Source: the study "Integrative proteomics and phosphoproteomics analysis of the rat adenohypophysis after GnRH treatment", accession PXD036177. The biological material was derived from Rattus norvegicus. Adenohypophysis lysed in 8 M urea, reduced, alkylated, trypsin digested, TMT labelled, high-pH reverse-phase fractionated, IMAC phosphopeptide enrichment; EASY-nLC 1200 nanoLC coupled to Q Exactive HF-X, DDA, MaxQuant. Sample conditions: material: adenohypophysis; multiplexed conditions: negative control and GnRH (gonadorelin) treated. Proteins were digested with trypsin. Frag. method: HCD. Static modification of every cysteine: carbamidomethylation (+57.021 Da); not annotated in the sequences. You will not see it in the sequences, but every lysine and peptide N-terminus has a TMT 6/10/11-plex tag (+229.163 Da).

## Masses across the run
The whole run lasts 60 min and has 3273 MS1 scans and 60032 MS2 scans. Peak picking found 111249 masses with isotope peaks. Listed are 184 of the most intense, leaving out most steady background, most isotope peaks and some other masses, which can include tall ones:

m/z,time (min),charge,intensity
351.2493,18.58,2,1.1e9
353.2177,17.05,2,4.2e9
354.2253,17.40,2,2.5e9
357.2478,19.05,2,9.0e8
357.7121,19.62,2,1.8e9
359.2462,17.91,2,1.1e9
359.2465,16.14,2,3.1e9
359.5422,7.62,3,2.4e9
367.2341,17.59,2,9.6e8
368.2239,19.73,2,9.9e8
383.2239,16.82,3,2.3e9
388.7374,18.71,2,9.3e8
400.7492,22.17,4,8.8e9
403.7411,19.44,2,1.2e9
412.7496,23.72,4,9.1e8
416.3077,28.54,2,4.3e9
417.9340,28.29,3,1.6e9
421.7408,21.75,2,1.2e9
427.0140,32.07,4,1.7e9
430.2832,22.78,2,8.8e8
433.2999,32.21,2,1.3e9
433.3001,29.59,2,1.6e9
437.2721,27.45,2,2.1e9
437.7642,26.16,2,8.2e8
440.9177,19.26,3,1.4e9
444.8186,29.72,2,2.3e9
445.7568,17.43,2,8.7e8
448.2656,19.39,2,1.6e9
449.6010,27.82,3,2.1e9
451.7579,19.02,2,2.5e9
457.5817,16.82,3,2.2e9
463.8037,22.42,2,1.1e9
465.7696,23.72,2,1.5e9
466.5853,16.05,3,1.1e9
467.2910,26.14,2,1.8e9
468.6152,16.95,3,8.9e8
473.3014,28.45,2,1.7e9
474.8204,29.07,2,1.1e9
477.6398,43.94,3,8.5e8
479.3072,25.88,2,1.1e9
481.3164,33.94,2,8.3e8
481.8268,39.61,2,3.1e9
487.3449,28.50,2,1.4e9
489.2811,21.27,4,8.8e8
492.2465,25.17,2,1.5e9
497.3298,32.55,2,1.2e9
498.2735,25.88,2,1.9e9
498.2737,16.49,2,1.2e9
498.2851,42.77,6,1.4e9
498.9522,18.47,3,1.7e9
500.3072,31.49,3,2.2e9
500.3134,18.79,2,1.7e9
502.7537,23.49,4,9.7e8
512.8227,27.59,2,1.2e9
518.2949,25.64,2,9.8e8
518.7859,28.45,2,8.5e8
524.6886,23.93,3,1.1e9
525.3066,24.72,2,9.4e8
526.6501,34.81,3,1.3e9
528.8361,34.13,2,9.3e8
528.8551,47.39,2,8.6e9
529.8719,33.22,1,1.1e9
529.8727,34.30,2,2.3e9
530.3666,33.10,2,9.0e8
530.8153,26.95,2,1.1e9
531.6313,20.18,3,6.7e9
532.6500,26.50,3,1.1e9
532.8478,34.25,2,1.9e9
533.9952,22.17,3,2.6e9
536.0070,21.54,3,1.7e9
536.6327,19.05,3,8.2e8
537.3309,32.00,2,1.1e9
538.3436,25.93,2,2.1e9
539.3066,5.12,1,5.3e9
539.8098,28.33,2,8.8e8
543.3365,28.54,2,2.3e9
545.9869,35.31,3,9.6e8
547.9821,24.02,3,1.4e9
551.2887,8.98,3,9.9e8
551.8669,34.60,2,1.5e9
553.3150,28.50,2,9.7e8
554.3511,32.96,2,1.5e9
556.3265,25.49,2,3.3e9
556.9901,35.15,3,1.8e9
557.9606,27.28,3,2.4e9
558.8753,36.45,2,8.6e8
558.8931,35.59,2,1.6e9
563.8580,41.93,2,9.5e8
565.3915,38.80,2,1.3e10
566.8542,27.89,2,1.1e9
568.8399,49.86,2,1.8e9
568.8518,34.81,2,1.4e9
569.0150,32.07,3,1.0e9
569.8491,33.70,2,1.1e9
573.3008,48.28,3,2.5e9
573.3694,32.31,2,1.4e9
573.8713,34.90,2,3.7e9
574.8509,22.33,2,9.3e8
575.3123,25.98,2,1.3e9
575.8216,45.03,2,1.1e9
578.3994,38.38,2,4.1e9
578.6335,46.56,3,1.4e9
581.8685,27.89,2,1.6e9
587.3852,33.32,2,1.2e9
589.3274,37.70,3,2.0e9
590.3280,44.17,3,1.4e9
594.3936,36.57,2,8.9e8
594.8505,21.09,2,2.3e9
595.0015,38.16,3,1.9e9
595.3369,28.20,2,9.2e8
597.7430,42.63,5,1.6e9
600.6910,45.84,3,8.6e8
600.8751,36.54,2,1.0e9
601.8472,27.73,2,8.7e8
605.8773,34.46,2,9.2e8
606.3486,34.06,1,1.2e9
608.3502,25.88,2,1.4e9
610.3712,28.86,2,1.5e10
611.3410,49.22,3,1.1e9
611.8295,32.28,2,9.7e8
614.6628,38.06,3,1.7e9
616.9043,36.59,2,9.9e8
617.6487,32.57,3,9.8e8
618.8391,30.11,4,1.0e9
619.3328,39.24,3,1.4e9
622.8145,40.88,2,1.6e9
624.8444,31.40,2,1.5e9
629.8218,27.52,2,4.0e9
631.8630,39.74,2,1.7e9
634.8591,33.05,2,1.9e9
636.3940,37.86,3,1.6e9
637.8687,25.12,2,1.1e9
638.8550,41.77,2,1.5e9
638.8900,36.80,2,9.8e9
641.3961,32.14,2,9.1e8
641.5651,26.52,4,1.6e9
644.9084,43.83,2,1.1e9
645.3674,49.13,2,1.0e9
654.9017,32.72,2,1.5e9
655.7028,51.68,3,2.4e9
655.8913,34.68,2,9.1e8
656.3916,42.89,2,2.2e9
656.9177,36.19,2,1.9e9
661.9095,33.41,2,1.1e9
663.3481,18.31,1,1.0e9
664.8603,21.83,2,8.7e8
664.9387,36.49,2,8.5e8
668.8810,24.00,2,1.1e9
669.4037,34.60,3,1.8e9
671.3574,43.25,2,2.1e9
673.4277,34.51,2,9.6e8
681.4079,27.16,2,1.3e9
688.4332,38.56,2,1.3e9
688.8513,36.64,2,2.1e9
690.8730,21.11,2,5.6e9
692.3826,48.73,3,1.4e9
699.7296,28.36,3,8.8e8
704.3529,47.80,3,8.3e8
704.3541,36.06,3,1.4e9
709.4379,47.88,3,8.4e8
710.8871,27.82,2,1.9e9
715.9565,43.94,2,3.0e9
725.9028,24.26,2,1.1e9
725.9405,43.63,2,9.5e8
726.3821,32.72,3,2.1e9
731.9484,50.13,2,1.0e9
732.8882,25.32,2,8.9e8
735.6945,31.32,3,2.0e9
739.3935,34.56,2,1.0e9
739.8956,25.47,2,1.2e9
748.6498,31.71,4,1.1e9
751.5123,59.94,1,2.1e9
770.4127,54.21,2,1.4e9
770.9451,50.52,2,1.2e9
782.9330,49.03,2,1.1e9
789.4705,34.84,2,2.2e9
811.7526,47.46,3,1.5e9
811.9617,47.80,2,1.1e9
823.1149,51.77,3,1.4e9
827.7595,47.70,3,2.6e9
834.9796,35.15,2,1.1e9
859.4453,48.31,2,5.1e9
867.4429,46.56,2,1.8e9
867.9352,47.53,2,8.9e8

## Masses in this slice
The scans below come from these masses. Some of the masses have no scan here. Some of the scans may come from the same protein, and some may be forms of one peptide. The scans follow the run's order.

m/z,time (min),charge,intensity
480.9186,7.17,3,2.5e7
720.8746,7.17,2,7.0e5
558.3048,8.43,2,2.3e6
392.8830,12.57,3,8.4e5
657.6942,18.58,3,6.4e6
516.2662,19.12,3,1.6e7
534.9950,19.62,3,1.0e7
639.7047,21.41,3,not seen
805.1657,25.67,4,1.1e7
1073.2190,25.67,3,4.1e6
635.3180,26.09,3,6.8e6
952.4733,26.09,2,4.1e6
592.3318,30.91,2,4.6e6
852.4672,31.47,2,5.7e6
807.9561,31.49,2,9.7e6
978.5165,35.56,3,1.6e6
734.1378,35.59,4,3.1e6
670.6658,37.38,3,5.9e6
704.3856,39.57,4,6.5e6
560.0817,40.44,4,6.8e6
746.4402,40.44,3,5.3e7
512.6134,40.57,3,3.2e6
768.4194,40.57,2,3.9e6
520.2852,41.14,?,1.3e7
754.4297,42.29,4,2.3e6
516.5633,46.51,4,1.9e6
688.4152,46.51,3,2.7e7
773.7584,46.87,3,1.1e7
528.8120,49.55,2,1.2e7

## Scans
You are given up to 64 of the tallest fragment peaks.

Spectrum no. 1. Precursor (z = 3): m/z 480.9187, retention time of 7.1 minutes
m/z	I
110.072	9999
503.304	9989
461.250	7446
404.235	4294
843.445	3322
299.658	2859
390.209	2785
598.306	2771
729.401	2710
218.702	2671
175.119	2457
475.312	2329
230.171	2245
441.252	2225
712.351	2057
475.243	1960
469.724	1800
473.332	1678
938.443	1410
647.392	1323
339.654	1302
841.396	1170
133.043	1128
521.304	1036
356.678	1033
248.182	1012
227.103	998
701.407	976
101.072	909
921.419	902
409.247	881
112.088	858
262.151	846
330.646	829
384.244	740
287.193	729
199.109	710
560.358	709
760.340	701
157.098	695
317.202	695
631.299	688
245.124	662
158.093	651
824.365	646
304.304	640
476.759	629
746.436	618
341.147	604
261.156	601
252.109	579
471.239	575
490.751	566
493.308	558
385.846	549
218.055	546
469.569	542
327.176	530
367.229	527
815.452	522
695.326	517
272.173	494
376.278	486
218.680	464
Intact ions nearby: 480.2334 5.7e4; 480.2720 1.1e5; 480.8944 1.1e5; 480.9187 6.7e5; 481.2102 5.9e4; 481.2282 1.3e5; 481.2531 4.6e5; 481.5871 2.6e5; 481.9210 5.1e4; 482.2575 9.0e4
Sequence: SSVPENHAQSR (prob. 99%)
Peak assignments: imm. H = 110.072, b3 = 503.304, y4 = 461.250, b2 = 404.235, b6 = 843.445, y5^2 = 299.658, y3 = 390.209, y5 = 598.306, b5 = 729.401, y1 = 175.119, a3 = 475.312, cleaved tag = 230.171, y6 = 712.351, p-NH3^3 = 475.243, y8^2 = 469.724, y8 = 938.443, y7 = 841.396, y6^2 = 356.678, internal PE = 227.103, a5 = 701.407, imm. Q = 101.072, y8-NH3 = 921.419, imm. R-NH3 = 112.088, y2 = 262.151, internal PE-CO = 199.109, b1 = 317.202, y2-NH3 = 245.124, y1-NH3 = 158.093, y7-NH3 = 824.365, internal PEN = 341.147, internal NH = 252.109, b7^2 = 490.751, a6 = 815.452, y6-NH3 = 695.326

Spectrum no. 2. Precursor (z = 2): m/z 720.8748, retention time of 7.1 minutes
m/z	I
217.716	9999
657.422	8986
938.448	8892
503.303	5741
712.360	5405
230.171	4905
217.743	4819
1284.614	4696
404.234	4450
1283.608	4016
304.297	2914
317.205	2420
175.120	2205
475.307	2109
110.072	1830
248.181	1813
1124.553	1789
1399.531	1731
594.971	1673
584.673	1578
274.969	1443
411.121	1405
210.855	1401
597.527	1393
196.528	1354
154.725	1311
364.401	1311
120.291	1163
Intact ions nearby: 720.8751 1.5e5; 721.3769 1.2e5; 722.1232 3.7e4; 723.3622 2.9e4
Same neutral mass as scan 1, in a different charge state and at about the same time. Shared peaks include that scan's b1, b2, b3, y1, y6 and y8.
Sequence: SSVPENHAQSR (prob. 98%)
Peak assignments: y8 = 938.448, b3 = 503.303, y6 = 712.360, cleaved tag = 230.171, b2 = 404.234, b1 = 317.205, y1 = 175.120, a3 = 475.307, imm. H = 110.072, y10 = 1124.553

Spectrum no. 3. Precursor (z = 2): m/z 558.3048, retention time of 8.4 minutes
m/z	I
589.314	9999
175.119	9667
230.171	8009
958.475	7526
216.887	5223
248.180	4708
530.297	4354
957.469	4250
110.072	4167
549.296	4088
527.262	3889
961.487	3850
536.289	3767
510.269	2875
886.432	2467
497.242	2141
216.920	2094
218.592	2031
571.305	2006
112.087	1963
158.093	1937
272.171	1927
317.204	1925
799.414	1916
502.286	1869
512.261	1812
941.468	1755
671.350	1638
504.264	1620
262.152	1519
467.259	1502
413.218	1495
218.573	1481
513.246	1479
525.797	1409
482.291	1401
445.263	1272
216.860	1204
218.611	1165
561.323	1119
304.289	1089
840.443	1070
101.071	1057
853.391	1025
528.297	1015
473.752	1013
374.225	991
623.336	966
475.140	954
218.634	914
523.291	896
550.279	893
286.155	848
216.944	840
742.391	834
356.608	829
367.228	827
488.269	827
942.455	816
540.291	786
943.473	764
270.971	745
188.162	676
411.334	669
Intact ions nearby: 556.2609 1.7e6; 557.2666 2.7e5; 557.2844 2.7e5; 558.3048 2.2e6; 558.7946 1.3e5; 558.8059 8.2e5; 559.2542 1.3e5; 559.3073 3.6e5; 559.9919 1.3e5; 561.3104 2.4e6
Sequence: SGAGSPPGTR (prob. 99%)
Peak assignments: b5 = 589.314, y1 = 175.119, cleaved tag = 230.171, p-H2O^2 = 549.296, y5-NH3 = 510.269, b5-H2O = 571.305, imm. R-NH3 = 112.087, y1-NH3 = 158.093, b1 = 317.204, y9 = 799.414, b4 = 502.286, y7 = 671.350, y4-NH3 = 413.218, b3 = 445.263, a5 = 561.323, b8 = 840.443, b2 = 374.225, y8 = 742.391

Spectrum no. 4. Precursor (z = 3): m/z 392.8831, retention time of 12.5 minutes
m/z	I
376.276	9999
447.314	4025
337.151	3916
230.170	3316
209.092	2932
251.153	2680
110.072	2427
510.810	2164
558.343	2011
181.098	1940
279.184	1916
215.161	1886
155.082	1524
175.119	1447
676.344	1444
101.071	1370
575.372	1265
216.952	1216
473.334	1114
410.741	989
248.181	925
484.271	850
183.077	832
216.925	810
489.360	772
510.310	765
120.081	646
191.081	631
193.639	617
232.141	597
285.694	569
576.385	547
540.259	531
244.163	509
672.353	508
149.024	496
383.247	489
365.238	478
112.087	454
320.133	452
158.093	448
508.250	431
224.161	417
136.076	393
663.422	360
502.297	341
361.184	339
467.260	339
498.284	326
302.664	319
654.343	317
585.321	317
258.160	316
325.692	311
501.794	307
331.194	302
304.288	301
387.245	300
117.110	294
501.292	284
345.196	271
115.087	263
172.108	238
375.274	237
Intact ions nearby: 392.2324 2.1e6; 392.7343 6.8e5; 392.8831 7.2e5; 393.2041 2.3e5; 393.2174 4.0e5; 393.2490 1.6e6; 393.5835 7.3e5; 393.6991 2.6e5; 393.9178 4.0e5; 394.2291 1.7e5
Sequence: RDPAFEGR (prob. 99%)
Peak assignments: cleaved tag = 230.170, b2^2 = 251.153, y3^2 = 181.098, y1 = 175.119, y6 = 676.344, b2-NH3 = 484.271, imm. F = 120.081, b1^2 = 193.639, y2 = 232.141, imm. R-NH3 = 112.087, y1-NH3 = 158.093, y4 = 508.250, y3 = 361.184

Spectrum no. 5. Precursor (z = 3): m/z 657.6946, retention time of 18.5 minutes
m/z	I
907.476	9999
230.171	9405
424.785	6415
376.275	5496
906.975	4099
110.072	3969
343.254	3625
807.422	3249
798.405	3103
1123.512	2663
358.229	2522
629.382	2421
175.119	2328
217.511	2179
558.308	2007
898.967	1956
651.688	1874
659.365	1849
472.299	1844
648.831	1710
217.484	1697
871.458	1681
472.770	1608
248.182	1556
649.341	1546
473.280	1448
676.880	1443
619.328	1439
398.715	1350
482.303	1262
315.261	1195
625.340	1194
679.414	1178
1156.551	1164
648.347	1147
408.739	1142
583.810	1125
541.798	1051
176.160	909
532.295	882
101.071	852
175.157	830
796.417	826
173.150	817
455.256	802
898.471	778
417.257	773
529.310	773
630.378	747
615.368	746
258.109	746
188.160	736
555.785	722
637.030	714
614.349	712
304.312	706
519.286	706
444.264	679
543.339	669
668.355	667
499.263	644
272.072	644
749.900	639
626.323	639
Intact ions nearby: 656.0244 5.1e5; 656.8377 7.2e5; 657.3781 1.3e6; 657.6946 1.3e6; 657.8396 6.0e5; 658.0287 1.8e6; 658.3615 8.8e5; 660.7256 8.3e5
Sequence: QSSSPYEDKDK (prob. 99%)
Peak assignments: cleaved tag = 230.171, y3^2 = 424.785, y1 = 376.275, y10^2 = 807.422, b10^2 = 798.405, b8 = 1123.512, b1 = 358.229, p-H2O^3 = 651.688, y7^2 = 676.880, b4 = 619.328, y4^2 = 482.303, b3 = 532.295, imm. Q = 101.071

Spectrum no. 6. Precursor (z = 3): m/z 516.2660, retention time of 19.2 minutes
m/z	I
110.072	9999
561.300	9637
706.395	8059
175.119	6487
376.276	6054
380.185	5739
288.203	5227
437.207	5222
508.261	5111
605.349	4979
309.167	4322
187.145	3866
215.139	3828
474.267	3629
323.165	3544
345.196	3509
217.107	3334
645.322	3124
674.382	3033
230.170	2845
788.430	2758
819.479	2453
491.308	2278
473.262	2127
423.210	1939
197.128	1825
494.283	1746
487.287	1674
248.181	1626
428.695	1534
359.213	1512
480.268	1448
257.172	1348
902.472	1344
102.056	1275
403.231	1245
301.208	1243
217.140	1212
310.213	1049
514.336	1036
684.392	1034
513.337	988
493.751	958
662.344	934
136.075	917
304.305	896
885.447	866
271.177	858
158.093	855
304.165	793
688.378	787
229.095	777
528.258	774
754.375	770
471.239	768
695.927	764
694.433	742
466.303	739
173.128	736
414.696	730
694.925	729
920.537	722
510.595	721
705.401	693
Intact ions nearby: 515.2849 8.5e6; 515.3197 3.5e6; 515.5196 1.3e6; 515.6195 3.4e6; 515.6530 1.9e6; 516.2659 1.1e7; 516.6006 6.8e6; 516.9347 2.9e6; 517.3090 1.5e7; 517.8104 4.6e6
Sequence: DYHNNLSAVER (prob. 99%)
Peak assignments: imm. H = 110.072, y5 = 561.300, y1 = 175.119, b4^2 = 380.185, b5^2 = 437.207, b2 = 508.261, y4 = 474.267, b3^2 = 323.165, b1 = 345.196, b3 = 645.322, y6 = 674.382, cleaved tag = 230.170, y7 = 788.430, b5-NH3^2 = 428.695, a2 = 480.268, y8 = 902.472, imm. E = 102.056, y3 = 403.231, b6^2 = 493.751, imm. Y = 136.075, y8-NH3 = 885.447, y1-NH3 = 158.093, y2 = 304.165, internal NN = 229.095, b7-H2O^2 = 528.258, p-NH3^3 = 510.595

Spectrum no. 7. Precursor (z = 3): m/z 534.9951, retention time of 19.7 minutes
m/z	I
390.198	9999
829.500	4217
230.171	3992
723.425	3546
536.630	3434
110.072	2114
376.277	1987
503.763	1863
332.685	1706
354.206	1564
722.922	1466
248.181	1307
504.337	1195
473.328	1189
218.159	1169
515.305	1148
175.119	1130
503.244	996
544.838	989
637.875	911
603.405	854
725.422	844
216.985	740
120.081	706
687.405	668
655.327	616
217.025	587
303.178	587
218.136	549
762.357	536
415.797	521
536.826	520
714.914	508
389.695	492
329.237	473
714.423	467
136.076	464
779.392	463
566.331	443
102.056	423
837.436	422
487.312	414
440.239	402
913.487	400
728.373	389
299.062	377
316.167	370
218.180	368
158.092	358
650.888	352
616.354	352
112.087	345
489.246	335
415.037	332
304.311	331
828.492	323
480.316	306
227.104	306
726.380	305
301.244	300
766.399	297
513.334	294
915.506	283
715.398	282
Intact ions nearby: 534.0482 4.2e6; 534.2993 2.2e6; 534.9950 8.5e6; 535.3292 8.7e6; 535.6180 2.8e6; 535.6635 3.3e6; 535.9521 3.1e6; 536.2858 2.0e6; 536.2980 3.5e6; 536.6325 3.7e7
Sequence: VADEEKPK (prob. 90%)
Peak assignments: cleaved tag = 230.171, y1 = 376.277, y2 = 473.328, b3 = 515.305, y5^2 = 544.838, y7^2 = 637.875, y3^2 = 415.797, b1 = 329.237, imm. E = 102.056, a3 = 487.312, y4^2 = 480.316, a1 = 301.244

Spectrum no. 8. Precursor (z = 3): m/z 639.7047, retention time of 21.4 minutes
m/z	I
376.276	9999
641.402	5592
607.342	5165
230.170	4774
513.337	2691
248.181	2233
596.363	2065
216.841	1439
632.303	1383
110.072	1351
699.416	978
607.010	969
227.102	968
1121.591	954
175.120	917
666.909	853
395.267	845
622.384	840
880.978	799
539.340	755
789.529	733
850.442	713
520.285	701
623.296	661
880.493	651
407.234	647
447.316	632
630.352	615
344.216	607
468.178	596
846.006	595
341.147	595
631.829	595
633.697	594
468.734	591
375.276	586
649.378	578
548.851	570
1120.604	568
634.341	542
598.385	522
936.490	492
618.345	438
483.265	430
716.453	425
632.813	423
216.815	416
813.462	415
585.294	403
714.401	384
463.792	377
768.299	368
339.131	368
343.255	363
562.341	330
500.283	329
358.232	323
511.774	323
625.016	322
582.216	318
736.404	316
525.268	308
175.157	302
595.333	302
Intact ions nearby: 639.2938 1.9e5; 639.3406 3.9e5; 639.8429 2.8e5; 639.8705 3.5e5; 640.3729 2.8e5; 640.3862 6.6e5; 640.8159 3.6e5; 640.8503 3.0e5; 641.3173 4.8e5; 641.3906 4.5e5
Sequence: unassigned

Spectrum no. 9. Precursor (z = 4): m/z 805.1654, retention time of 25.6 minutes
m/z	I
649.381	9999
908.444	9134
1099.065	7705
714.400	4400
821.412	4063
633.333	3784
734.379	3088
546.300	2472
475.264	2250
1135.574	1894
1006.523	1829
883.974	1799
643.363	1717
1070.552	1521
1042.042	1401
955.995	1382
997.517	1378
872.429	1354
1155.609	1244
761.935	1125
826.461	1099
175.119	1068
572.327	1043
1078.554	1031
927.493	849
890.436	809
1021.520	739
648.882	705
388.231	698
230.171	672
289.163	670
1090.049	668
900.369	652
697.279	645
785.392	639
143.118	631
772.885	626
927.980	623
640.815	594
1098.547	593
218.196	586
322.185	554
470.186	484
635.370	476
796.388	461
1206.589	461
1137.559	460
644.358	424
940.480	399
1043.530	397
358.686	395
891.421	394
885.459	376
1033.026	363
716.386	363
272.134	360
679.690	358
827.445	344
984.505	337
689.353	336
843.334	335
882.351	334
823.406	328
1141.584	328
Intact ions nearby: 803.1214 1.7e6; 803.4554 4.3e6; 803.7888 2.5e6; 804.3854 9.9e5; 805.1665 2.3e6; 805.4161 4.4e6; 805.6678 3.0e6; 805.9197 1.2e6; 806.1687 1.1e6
Sequence: VNEAAPEKPQEDSGTAGGISSTSASVNR (prob. 99%)
Peak assignments: b8^2 = 649.381, y9 = 908.444, b18^2 = 1099.065, b5 = 714.400, y8 = 821.412, y6 = 633.333, y7 = 734.379, y5 = 546.300, y4 = 475.264, y12 = 1135.574, b15^2 = 1006.523, b12^2 = 883.974, b4 = 643.363, b17^2 = 1070.552, b16^2 = 1042.042, b14^2 = 955.995, b15-H2O^2 = 997.517, b19^2 = 1155.609, b10^2 = 761.935, b11^2 = 826.461, y1 = 175.119, b3 = 572.327, y11 = 1078.554, b13^2 = 927.493, y9-H2O = 890.436, y10 = 1021.520, y3 = 388.231, cleaved tag = 230.171, y2 = 289.163, b18-H2O^2 = 1090.049, internal PQED = 470.186, y7-H2O^2 = 358.686, y9-NH3 = 891.421, b16-H2O^2 = 1033.026, y2-NH3 = 272.134

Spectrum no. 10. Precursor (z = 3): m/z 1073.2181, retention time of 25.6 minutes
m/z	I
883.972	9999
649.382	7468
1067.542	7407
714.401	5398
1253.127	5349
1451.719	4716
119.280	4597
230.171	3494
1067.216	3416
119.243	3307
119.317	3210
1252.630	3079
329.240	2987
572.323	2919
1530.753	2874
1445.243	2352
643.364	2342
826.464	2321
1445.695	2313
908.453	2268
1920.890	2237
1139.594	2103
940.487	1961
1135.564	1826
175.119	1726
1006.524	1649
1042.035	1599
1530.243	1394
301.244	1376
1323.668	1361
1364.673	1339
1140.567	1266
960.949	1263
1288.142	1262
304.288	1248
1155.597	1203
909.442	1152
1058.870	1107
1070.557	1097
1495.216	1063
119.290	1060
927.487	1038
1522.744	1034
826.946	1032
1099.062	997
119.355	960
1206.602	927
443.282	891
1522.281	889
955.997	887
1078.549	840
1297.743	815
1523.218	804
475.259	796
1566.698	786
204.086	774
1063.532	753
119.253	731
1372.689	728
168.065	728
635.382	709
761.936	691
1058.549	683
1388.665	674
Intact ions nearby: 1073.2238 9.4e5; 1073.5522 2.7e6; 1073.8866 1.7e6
Same neutral mass as scan 9, at another charge and at about the same time. The peaks in common include scan 9's b17^2, b18^2, b19^2, y1, y4, y9, y11 and y12.
Sequence: VNEAAPEKPQEDSGTAGGISSTSASVNR (prob. 99%)
Peak assignments: b12^2 = 883.972, b8^2 = 649.382, p-NH3^3 = 1067.542, b5 = 714.401, y23^2 M+1 = 1253.127, y16 = 1451.719, cleaved tag = 230.171, p-H2O^3 = 1067.216, y23^2 = 1252.630, b1 = 329.240, b3 = 572.323, b4 = 643.364, b11^2 = 826.464, y9 = 908.453, y20 = 1920.890, y21^2 = 1139.594, b7 = 940.487, y12 = 1135.564, y1 = 175.119, b15^2 = 1006.524, b16^2 = 1042.035, a1 = 301.244, y25^2 = 1323.668, y15 = 1364.673, y20^2 = 960.949, y24^2 = 1288.142, b19^2 = 1155.597, b17^2 = 1070.557, b13^2 = 927.487, b18^2 = 1099.062, y13 = 1206.602, b2 = 443.282, b27^2 = 1522.281, b14^2 = 955.997, y11 = 1078.549, b8 = 1297.743, y4 = 475.259, b10^2 = 761.936

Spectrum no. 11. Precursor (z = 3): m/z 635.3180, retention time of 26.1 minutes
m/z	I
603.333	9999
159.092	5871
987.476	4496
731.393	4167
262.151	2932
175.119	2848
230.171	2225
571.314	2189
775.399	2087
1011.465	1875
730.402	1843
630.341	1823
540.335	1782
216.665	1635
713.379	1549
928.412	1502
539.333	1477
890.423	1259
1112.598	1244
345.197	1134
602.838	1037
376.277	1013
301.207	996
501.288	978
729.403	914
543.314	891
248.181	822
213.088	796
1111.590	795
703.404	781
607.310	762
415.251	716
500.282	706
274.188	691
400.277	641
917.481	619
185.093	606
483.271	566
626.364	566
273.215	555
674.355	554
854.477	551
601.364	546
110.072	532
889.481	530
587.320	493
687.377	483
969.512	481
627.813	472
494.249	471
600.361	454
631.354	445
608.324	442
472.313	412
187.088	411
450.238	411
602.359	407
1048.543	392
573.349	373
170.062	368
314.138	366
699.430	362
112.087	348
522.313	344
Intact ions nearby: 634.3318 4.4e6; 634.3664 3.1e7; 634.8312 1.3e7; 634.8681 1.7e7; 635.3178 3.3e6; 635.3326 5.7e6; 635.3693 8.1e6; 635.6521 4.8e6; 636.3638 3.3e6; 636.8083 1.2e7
Sequence: GQSQTWPDTSSPEVR (prob. 99%)
Peak assignments: imm. W = 159.092, y9 = 987.476, b5 = 731.393, y1 = 175.119, cleaved tag = 230.171, y7 = 775.399, b4 = 630.341, b5-H2O = 713.379, y8 = 890.423, b2 = 415.251, y4 = 500.282, y2 = 274.188, b6 = 917.481, y6 = 674.355, y5 = 587.320, y9^2 = 494.249, imm. R-NH3 = 112.087

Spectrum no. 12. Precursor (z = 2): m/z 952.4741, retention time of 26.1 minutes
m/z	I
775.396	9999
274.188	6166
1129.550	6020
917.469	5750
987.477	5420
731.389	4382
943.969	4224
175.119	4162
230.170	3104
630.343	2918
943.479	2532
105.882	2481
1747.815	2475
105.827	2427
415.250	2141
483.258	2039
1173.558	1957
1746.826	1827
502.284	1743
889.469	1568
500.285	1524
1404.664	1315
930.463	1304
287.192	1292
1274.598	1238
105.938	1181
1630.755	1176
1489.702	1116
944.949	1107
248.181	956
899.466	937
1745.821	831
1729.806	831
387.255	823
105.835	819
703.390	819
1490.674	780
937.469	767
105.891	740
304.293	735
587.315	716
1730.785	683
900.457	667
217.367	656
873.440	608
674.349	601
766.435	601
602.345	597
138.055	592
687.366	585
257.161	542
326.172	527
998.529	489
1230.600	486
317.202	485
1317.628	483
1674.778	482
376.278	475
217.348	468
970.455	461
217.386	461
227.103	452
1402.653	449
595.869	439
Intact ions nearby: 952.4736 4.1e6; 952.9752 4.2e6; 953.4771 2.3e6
Same neutral mass as scan 11, at another charge and at about the same time. Recurring here: scan 11's b6, y1, y2, y4, y5, y6, y7 and y9.
Sequence: GQSQTWPDTSSPEVR (prob. 99%)
Peak assignments: y7 = 775.396, y2 = 274.188, b8 = 1129.550, b6 = 917.469, y9 = 987.477, b5 = 731.389, p-NH3^2 = 943.969, y1 = 175.119, cleaved tag = 230.170, b4 = 630.343, b2 = 415.250, y4-NH3 = 483.258, y10 = 1173.558, b3 = 502.284, a6 = 889.469, y4 = 500.285, b11 = 1404.664, b1 = 287.192, y11 = 1274.598, b13 = 1630.755, y13 = 1489.702, b6-H2O = 899.466, a2 = 387.255, y5 = 587.315, y6 = 674.349, a4 = 602.345, y2-NH3 = 257.161, internal PEV = 326.172, b9 = 1230.600, b10 = 1317.628, y9-NH3 = 970.455, internal PE = 227.103, y12 = 1402.653

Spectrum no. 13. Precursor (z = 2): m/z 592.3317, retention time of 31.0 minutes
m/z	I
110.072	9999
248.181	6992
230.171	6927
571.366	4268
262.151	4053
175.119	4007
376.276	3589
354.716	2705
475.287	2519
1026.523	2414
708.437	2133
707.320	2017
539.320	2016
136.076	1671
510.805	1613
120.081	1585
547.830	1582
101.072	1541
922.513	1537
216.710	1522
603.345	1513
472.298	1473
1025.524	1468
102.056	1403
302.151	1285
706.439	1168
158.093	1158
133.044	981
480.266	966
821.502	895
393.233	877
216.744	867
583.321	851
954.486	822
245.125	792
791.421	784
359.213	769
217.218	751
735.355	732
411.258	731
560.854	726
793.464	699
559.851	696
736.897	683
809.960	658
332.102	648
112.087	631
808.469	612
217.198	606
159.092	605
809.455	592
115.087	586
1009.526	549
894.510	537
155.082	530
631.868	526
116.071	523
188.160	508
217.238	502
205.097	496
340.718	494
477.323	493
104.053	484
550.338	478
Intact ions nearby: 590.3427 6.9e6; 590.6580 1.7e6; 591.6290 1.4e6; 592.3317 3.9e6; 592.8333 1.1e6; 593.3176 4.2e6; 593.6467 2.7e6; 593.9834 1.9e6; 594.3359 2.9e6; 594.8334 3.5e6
Sequence: YSILSESR (prob. 98%)
Peak assignments: cleaved tag = 230.171, y2 = 262.151, y1 = 175.119, imm. Y = 136.076, b6 = 922.513, imm. E = 102.056, b4 = 706.439, y1-NH3 = 158.093, b2 = 480.266, b1 = 393.233, p-H2O^2 = 583.321, y2-NH3 = 245.125, y7 = 791.421, b5 = 793.464, imm. R-NH3 = 112.087, a6 = 894.510

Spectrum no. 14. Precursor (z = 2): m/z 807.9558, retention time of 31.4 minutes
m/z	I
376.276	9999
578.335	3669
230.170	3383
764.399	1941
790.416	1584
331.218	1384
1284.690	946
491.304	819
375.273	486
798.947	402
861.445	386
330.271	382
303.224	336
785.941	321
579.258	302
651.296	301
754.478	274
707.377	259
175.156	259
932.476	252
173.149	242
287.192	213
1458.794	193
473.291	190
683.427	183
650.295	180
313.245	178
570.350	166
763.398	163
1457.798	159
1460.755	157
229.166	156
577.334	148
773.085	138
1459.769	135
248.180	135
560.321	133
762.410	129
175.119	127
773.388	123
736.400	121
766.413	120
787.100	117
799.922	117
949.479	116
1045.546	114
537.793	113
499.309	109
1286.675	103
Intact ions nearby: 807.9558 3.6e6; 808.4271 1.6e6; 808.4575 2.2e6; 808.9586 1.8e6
Sequence: TPAALAPTNLSSSR (prob. 99%)
Peak assignments: cleaved tag = 230.170, y7 = 764.399, b1 = 331.218, y13 = 1284.690, p-H2O^2 = 798.947, y8 = 861.445, a1 = 303.224, b6 = 754.478, y9 = 932.476, b5 = 683.427, b4 = 570.350, y1 = 175.119, y10 = 1045.546, b3 = 499.309

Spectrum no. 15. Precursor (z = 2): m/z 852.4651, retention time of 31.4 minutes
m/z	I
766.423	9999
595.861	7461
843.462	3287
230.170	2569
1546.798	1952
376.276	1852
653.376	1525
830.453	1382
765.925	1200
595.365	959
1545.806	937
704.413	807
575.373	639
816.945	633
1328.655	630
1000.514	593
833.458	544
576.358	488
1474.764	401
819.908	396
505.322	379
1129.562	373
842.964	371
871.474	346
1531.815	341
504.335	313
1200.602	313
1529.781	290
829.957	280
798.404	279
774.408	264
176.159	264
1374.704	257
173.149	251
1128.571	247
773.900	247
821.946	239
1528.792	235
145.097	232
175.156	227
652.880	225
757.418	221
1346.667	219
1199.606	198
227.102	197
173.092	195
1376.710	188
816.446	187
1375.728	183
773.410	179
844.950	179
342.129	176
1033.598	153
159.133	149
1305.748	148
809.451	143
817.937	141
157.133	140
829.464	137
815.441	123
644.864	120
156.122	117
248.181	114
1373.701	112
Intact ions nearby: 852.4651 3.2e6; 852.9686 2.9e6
Sequence: SPSVSSPEPTEK picked at isotope +1 (prob. 25%); or MSDPRPSQAEK (prob. 15%)
Different peptides fit this precursor.
Peak assignments for the first candidate: p-NH3^2 = 843.462, cleaved tag = 230.170, y1 = 376.276, b8 = 1000.514, y2 = 505.322, p-H2O^2 = 842.964, b7 = 871.474, b6 = 774.408, y5-NH3 M+1 = 816.446, y5-NH3 = 815.441

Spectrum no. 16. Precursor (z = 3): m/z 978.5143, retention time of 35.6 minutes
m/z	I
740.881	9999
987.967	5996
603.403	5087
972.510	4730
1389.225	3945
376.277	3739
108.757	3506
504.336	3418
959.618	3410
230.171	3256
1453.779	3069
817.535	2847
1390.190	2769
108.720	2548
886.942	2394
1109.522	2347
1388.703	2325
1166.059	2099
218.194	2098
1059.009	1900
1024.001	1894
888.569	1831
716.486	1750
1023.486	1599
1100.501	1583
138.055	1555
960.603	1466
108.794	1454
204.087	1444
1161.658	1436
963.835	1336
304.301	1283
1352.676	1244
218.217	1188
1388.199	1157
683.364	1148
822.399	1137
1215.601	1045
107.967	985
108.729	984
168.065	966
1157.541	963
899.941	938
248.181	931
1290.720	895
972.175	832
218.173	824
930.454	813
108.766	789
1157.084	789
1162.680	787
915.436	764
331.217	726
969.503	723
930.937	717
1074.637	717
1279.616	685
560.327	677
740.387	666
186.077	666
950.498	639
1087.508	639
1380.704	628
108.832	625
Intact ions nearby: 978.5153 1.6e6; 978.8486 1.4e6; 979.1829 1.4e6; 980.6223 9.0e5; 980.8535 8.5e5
Sequence: TGSTSSKEEDYESDAATIVQK (prob. 99%)
Peak assignments: b10^2 = 740.881, b14^2 = 987.967, y3 = 603.403, p-H2O^3 = 972.510, y1 = 376.277, y2 = 504.336, y7 = 959.618, cleaved tag = 230.171, y11 = 1453.779, y5 = 817.535, b12^2 = 886.942, b17^2 = 1109.522, b18^2 = 1166.059, b16^2 = 1059.009, y6 = 888.569, y4 = 716.486, b15^2 = 1023.486, b17-H2O^2 = 1100.501, y9 = 1161.658, b9^2 = 683.364, b11^2 = 822.399, b19^2 = 1215.601, b18-NH3^2 = 1157.541, y10 = 1290.720, b13^2 = 930.454, b1 = 331.217, y8 = 1074.637, b20^2 = 1279.616

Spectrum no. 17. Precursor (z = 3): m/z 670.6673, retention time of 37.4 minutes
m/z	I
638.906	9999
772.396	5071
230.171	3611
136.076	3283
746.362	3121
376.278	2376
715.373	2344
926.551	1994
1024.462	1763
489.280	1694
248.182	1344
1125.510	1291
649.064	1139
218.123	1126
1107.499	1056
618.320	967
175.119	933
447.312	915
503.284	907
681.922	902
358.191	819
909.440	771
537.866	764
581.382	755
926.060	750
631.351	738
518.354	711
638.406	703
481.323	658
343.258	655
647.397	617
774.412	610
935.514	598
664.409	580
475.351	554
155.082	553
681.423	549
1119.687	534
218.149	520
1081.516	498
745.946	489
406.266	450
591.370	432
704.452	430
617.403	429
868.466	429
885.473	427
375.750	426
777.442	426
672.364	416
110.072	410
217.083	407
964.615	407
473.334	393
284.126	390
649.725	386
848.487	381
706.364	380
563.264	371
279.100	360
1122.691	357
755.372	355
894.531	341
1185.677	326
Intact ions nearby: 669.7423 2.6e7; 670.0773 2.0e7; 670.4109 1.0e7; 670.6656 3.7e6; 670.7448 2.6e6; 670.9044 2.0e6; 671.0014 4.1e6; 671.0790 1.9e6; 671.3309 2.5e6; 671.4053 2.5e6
Sequence: LCQDYDTIGPEGGSLR (prob. 99%)
Peak assignments: y8 = 772.396, cleaved tag = 230.171, imm. Y = 136.076, b4 = 746.362, y7 = 715.373, b6 = 1024.462, y5 = 489.280, b7 = 1125.510, b7-H2O = 1107.499, y6 = 618.320, y1 = 175.119, b2 = 503.284, y7^2 = 358.191, b5 = 909.440, b3 = 631.351, b1 = 343.258, y9-NH3 = 868.466, y9 = 885.473, internal GPE = 284.126, y8-NH3 = 755.372

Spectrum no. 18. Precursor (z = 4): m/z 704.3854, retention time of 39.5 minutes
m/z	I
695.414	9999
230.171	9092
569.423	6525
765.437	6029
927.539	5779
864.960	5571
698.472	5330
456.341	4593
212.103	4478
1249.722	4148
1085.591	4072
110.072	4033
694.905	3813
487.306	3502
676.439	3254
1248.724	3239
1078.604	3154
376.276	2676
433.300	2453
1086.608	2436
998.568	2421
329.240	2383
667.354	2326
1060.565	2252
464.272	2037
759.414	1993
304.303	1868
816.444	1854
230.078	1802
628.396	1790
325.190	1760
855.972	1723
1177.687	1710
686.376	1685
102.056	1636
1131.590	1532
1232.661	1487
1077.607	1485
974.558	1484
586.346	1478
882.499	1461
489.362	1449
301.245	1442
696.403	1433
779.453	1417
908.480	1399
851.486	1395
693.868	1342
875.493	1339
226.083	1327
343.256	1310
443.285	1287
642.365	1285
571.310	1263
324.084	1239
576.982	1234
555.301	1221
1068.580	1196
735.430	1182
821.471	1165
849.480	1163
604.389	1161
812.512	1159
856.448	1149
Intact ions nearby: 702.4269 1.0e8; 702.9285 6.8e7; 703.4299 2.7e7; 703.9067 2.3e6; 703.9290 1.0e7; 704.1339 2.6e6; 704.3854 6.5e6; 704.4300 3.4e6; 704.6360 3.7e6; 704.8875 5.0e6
Sequence: LLLENDASPNLATTAGHTPLHTAAR picked at isotope +1 (prob. 99%)
Peak assignments: cleaved tag = 230.171, b3 = 569.423, y7 = 765.437, b6 = 927.539, y17^2 = 864.960, b4 = 698.472, b2 = 456.341, internal PN = 212.103, b8 = 1085.591, imm. H = 110.072, b7 = 998.568, y13^2 = 667.354, y10 = 1060.565, y15^2 = 759.414, y16^2 = 816.444, internal ND = 230.078, internal PNL = 325.190, y17-H2O^2 = 855.972, imm. E = 102.056, y11 = 1131.590, y12 = 1232.661, y18^2 = 908.480, y14-H2O^2 = 693.868, b1 = 343.256, y17^3 = 576.982, y5 = 555.301, b8-NH3 = 1068.580, b5 = 812.512, y17-NH3^2 = 856.448

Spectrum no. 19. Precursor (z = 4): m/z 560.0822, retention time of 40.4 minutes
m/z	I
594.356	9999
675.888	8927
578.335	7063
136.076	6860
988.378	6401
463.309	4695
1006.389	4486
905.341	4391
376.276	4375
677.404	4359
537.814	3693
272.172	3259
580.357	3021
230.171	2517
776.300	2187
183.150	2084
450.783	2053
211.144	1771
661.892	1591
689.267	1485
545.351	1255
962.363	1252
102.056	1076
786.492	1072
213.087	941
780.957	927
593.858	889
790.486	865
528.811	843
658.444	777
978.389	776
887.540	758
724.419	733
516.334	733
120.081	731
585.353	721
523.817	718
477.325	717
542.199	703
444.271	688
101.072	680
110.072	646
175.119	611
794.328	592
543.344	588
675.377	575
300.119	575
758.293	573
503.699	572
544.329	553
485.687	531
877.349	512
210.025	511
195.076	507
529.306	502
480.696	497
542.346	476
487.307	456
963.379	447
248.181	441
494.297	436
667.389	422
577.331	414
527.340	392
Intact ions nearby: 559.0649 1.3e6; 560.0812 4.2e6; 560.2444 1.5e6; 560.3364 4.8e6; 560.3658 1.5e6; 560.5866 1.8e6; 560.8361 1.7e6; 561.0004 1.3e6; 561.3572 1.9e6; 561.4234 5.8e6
Sequence: TKPDSSLYPLVDSK (prob. 99%)
Peak assignments: b7^2 = 594.356, b8^2 = 675.888, y3 = 578.335, imm. Y = 136.076, y2 = 463.309, y1 = 376.276, y4 = 677.404, b6^2 = 537.814, cleaved tag = 230.171, internal PL-CO = 183.150, b4^2 = 450.783, internal PL = 211.144, internal PD = 213.087, b10^2 = 780.957, y5 = 790.486, b6-H2O^2 = 528.811, y6 = 887.540, b9^2 = 724.419, b7-H2O^2 = 585.353, y6^2 = 444.271, internal PDS = 300.119, b6-NH3^2 = 529.306, b5^2 = 494.297

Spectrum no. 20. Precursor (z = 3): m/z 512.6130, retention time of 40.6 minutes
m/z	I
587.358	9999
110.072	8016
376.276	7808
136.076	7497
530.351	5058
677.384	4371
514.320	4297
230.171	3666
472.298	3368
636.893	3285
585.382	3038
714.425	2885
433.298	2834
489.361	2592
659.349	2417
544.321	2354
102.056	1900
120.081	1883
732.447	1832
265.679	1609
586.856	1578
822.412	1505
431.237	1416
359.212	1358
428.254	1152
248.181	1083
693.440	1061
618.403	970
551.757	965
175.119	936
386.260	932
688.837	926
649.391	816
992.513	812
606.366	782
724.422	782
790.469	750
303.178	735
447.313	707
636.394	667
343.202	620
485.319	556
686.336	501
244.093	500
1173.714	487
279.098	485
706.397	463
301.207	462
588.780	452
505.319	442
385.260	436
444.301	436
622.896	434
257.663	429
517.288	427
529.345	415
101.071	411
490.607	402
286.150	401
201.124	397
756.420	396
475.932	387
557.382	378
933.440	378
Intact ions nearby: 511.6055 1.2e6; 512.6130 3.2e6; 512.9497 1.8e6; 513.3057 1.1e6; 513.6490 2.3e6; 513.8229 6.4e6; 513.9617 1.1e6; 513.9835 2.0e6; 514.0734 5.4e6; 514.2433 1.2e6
Sequence: ELLEYDLQQR (prob. 99%)
Peak assignments: imm. Y = 136.076, cleaved tag = 230.171, b2 = 472.298, b3 = 585.382, b4 = 714.425, y5 = 659.349, y4 = 544.321, imm. E = 102.056, y6 = 822.412, y3 = 431.237, b1 = 359.212, y1 = 175.119, b6 = 992.513, y2 = 303.178, a2 = 444.301, imm. Q = 101.071, y2-NH3 = 286.150, a3 = 557.382, y7-H2O = 933.440

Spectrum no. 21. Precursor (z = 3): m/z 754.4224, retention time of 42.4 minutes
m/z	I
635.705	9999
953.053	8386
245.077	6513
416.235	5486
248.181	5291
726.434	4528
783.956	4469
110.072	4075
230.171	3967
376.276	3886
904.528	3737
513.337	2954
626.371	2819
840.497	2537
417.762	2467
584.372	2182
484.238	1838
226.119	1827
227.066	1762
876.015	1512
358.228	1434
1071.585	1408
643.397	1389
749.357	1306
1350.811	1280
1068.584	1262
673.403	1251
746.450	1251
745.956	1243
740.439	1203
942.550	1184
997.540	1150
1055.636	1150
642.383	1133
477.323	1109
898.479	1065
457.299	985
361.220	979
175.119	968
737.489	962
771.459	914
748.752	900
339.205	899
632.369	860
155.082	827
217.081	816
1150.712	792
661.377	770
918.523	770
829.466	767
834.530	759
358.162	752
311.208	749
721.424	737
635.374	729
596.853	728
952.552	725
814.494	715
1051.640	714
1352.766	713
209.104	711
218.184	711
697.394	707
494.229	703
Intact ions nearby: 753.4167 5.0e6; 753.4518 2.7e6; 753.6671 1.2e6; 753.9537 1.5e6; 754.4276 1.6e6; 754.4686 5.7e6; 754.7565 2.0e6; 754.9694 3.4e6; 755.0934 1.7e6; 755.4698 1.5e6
Sequence: QLTLEQLHAVEISAVHSR picked at isotope +1 (prob. 55%)
Peak assignments: imm. H = 110.072, cleaved tag = 230.171, b1 = 358.228, y10 = 1068.584, b6 = 942.550, y9 = 997.540, b7 = 1055.636, y8 = 898.479, y1 = 175.119, b9^2 = 632.369, b8^2 = 596.853, b5 = 814.494

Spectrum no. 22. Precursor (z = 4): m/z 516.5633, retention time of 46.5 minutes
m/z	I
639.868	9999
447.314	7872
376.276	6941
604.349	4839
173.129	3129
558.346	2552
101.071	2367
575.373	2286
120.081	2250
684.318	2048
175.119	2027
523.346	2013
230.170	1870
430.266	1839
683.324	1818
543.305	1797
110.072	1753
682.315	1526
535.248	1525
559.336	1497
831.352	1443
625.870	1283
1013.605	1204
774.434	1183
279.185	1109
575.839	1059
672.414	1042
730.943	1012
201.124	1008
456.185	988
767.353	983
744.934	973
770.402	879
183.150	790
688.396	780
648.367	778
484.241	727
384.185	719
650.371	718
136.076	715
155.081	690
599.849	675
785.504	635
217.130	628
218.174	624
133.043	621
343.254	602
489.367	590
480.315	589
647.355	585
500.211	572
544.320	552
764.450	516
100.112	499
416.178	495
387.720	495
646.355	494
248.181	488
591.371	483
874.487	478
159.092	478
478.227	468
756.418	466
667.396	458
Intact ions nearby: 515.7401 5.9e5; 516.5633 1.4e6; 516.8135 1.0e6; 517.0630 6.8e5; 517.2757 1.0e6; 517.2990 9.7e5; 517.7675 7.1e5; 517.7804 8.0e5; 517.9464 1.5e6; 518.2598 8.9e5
Sequence: ISEILLDHGAPIQAK (prob. 99%)
Peak assignments: b10^2 = 639.868, y2 = 447.314, y1 = 376.276, b9^2 = 604.349, y3-NH3 = 558.346, imm. Q = 101.071, y3 = 575.373, cleaved tag = 230.170, imm. H = 110.072, b3 = 559.336, b7 = 1013.605, b8^2 = 575.839, b4 = 672.414, b12^2 = 744.934, b11^2 = 688.396, b5 = 785.504, b1 = 343.254

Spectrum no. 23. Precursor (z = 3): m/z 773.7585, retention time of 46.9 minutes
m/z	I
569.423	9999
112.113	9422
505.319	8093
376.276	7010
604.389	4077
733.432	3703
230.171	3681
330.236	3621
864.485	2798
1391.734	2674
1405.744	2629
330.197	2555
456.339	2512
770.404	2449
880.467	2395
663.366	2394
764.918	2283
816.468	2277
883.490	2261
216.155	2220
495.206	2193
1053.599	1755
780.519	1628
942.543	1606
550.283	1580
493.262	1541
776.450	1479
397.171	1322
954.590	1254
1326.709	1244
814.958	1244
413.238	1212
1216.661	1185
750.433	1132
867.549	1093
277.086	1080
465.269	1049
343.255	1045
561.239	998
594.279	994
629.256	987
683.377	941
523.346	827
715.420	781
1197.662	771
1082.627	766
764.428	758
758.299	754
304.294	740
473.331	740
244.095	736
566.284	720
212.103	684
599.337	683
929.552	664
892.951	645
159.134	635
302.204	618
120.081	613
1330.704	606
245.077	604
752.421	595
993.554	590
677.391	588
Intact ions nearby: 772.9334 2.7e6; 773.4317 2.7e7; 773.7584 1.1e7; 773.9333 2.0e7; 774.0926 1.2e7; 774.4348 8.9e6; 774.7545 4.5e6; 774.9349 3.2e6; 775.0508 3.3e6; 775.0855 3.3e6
Sequence: ILLPNSSQDELM[Oxidation]EVEK (prob. 99%)
Peak assignments: b3 = 569.423, y2 = 505.319, y1 = 376.276, y3 = 604.389, y4 = 733.432, cleaved tag = 230.171, b2 = 456.339, y5 = 880.467, y5-CH4SO = 816.468, b5 = 780.519, b7 = 954.590, b10 = 1326.709, b6 = 867.549, b1 = 343.255, internal PNSSQD = 629.256, y4-H2O = 715.420, b9 = 1197.662, y6-CH4SO = 929.552, p-CH4SO^3 = 752.421, y6 = 993.554

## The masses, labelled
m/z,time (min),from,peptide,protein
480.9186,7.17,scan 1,SSVPENHAQSR,Srrm2
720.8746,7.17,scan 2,SSVPENHAQSR,Srrm2
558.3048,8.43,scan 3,SGAGSPPGTR,Srrm2
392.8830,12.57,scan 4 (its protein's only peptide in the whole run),RDPAFEGR,Pigr (rests on one peptide)
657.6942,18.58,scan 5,QSSSPYEDKDK,Srrm2
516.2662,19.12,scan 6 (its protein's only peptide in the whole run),DYHNNLSAVER,Klhl22 (rests on one peptide)
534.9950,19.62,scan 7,VADEEKPK,Ubr4
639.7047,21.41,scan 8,unknown,-
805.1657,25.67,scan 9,VNEAAPEKPQEDSGTAGGISSTSASVNR,Ubr4
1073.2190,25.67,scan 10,VNEAAPEKPQEDSGTAGGISSTSASVNR,Ubr4
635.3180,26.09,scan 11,GQSQTWPDTSSPEVR,Srrm2
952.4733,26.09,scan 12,GQSQTWPDTSSPEVR,Srrm2
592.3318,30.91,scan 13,YSILSESR,Ank1
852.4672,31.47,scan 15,SPSVSSPEPTEK picked at isotope +1 (only a guess),"Srrm2, if the peptide is right"
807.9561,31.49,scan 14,TPAALAPTNLSSSR,Srrm2
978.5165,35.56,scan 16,TGSTSSKEEDYESDAATIVQK,Ubr4
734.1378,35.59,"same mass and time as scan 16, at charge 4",TGSTSSKEEDYESDAATIVQK,Ubr4
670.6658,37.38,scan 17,LCQDYDTIGPEGGSLR,Ank1
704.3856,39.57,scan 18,LLLENDASPNLATTAGHTPLHTAAR picked at isotope +1,Ank1
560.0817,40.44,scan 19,TKPDSSLYPLVDSK,Srrm2
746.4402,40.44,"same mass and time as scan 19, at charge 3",TKPDSSLYPLVDSK,Srrm2
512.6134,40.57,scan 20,ELLEYDLQQR,Ubr4
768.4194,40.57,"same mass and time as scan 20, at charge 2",ELLEYDLQQR,Ubr4
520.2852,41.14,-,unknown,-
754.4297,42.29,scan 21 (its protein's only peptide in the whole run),QLTLEQLHAVEISAVHSR picked at isotope +1 (uncertain),"Nudt16l1, if the peptide is right (rests on one peptide)"
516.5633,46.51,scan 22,ISEILLDHGAPIQAK,Ank1
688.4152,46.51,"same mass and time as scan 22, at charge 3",ISEILLDHGAPIQAK,Ank1
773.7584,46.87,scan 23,ILLPNSSQDELM[Oxidation]EVEK,Srrm2
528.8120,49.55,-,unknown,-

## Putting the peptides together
- Scans 1, 2, 3, 5, 11, 12, 14, 19 and 23: 7 peptides of Serine/arginine repetitive matrix 2 (Srrm2, A0A8I6A2Y2). These scans cover residues 329-339, 1030-1044, 1105-1118, 1177-1186, 1190-1205, 2126-2136 and 2313-2326 of its 2707 residues. Scan 15 may belong here too.
- Scans 7, 9, 10, 16 and 20: 4 peptides of E3 ubiquitin-protein ligase UBR4 (Ubr4, Q2TL32). These scans cover residues 360-380, 1777-1784, 3778-3805 and 3838-3847 of its 5194 residues.
- Scans 13, 17, 18 and 22: 4 peptides of Ankyrin 1 (Ank1, A0A8I5ZJ94). These scans cover residues 320-334, 521-545, 1110-1125 and 1427-1434 of its 1908 residues.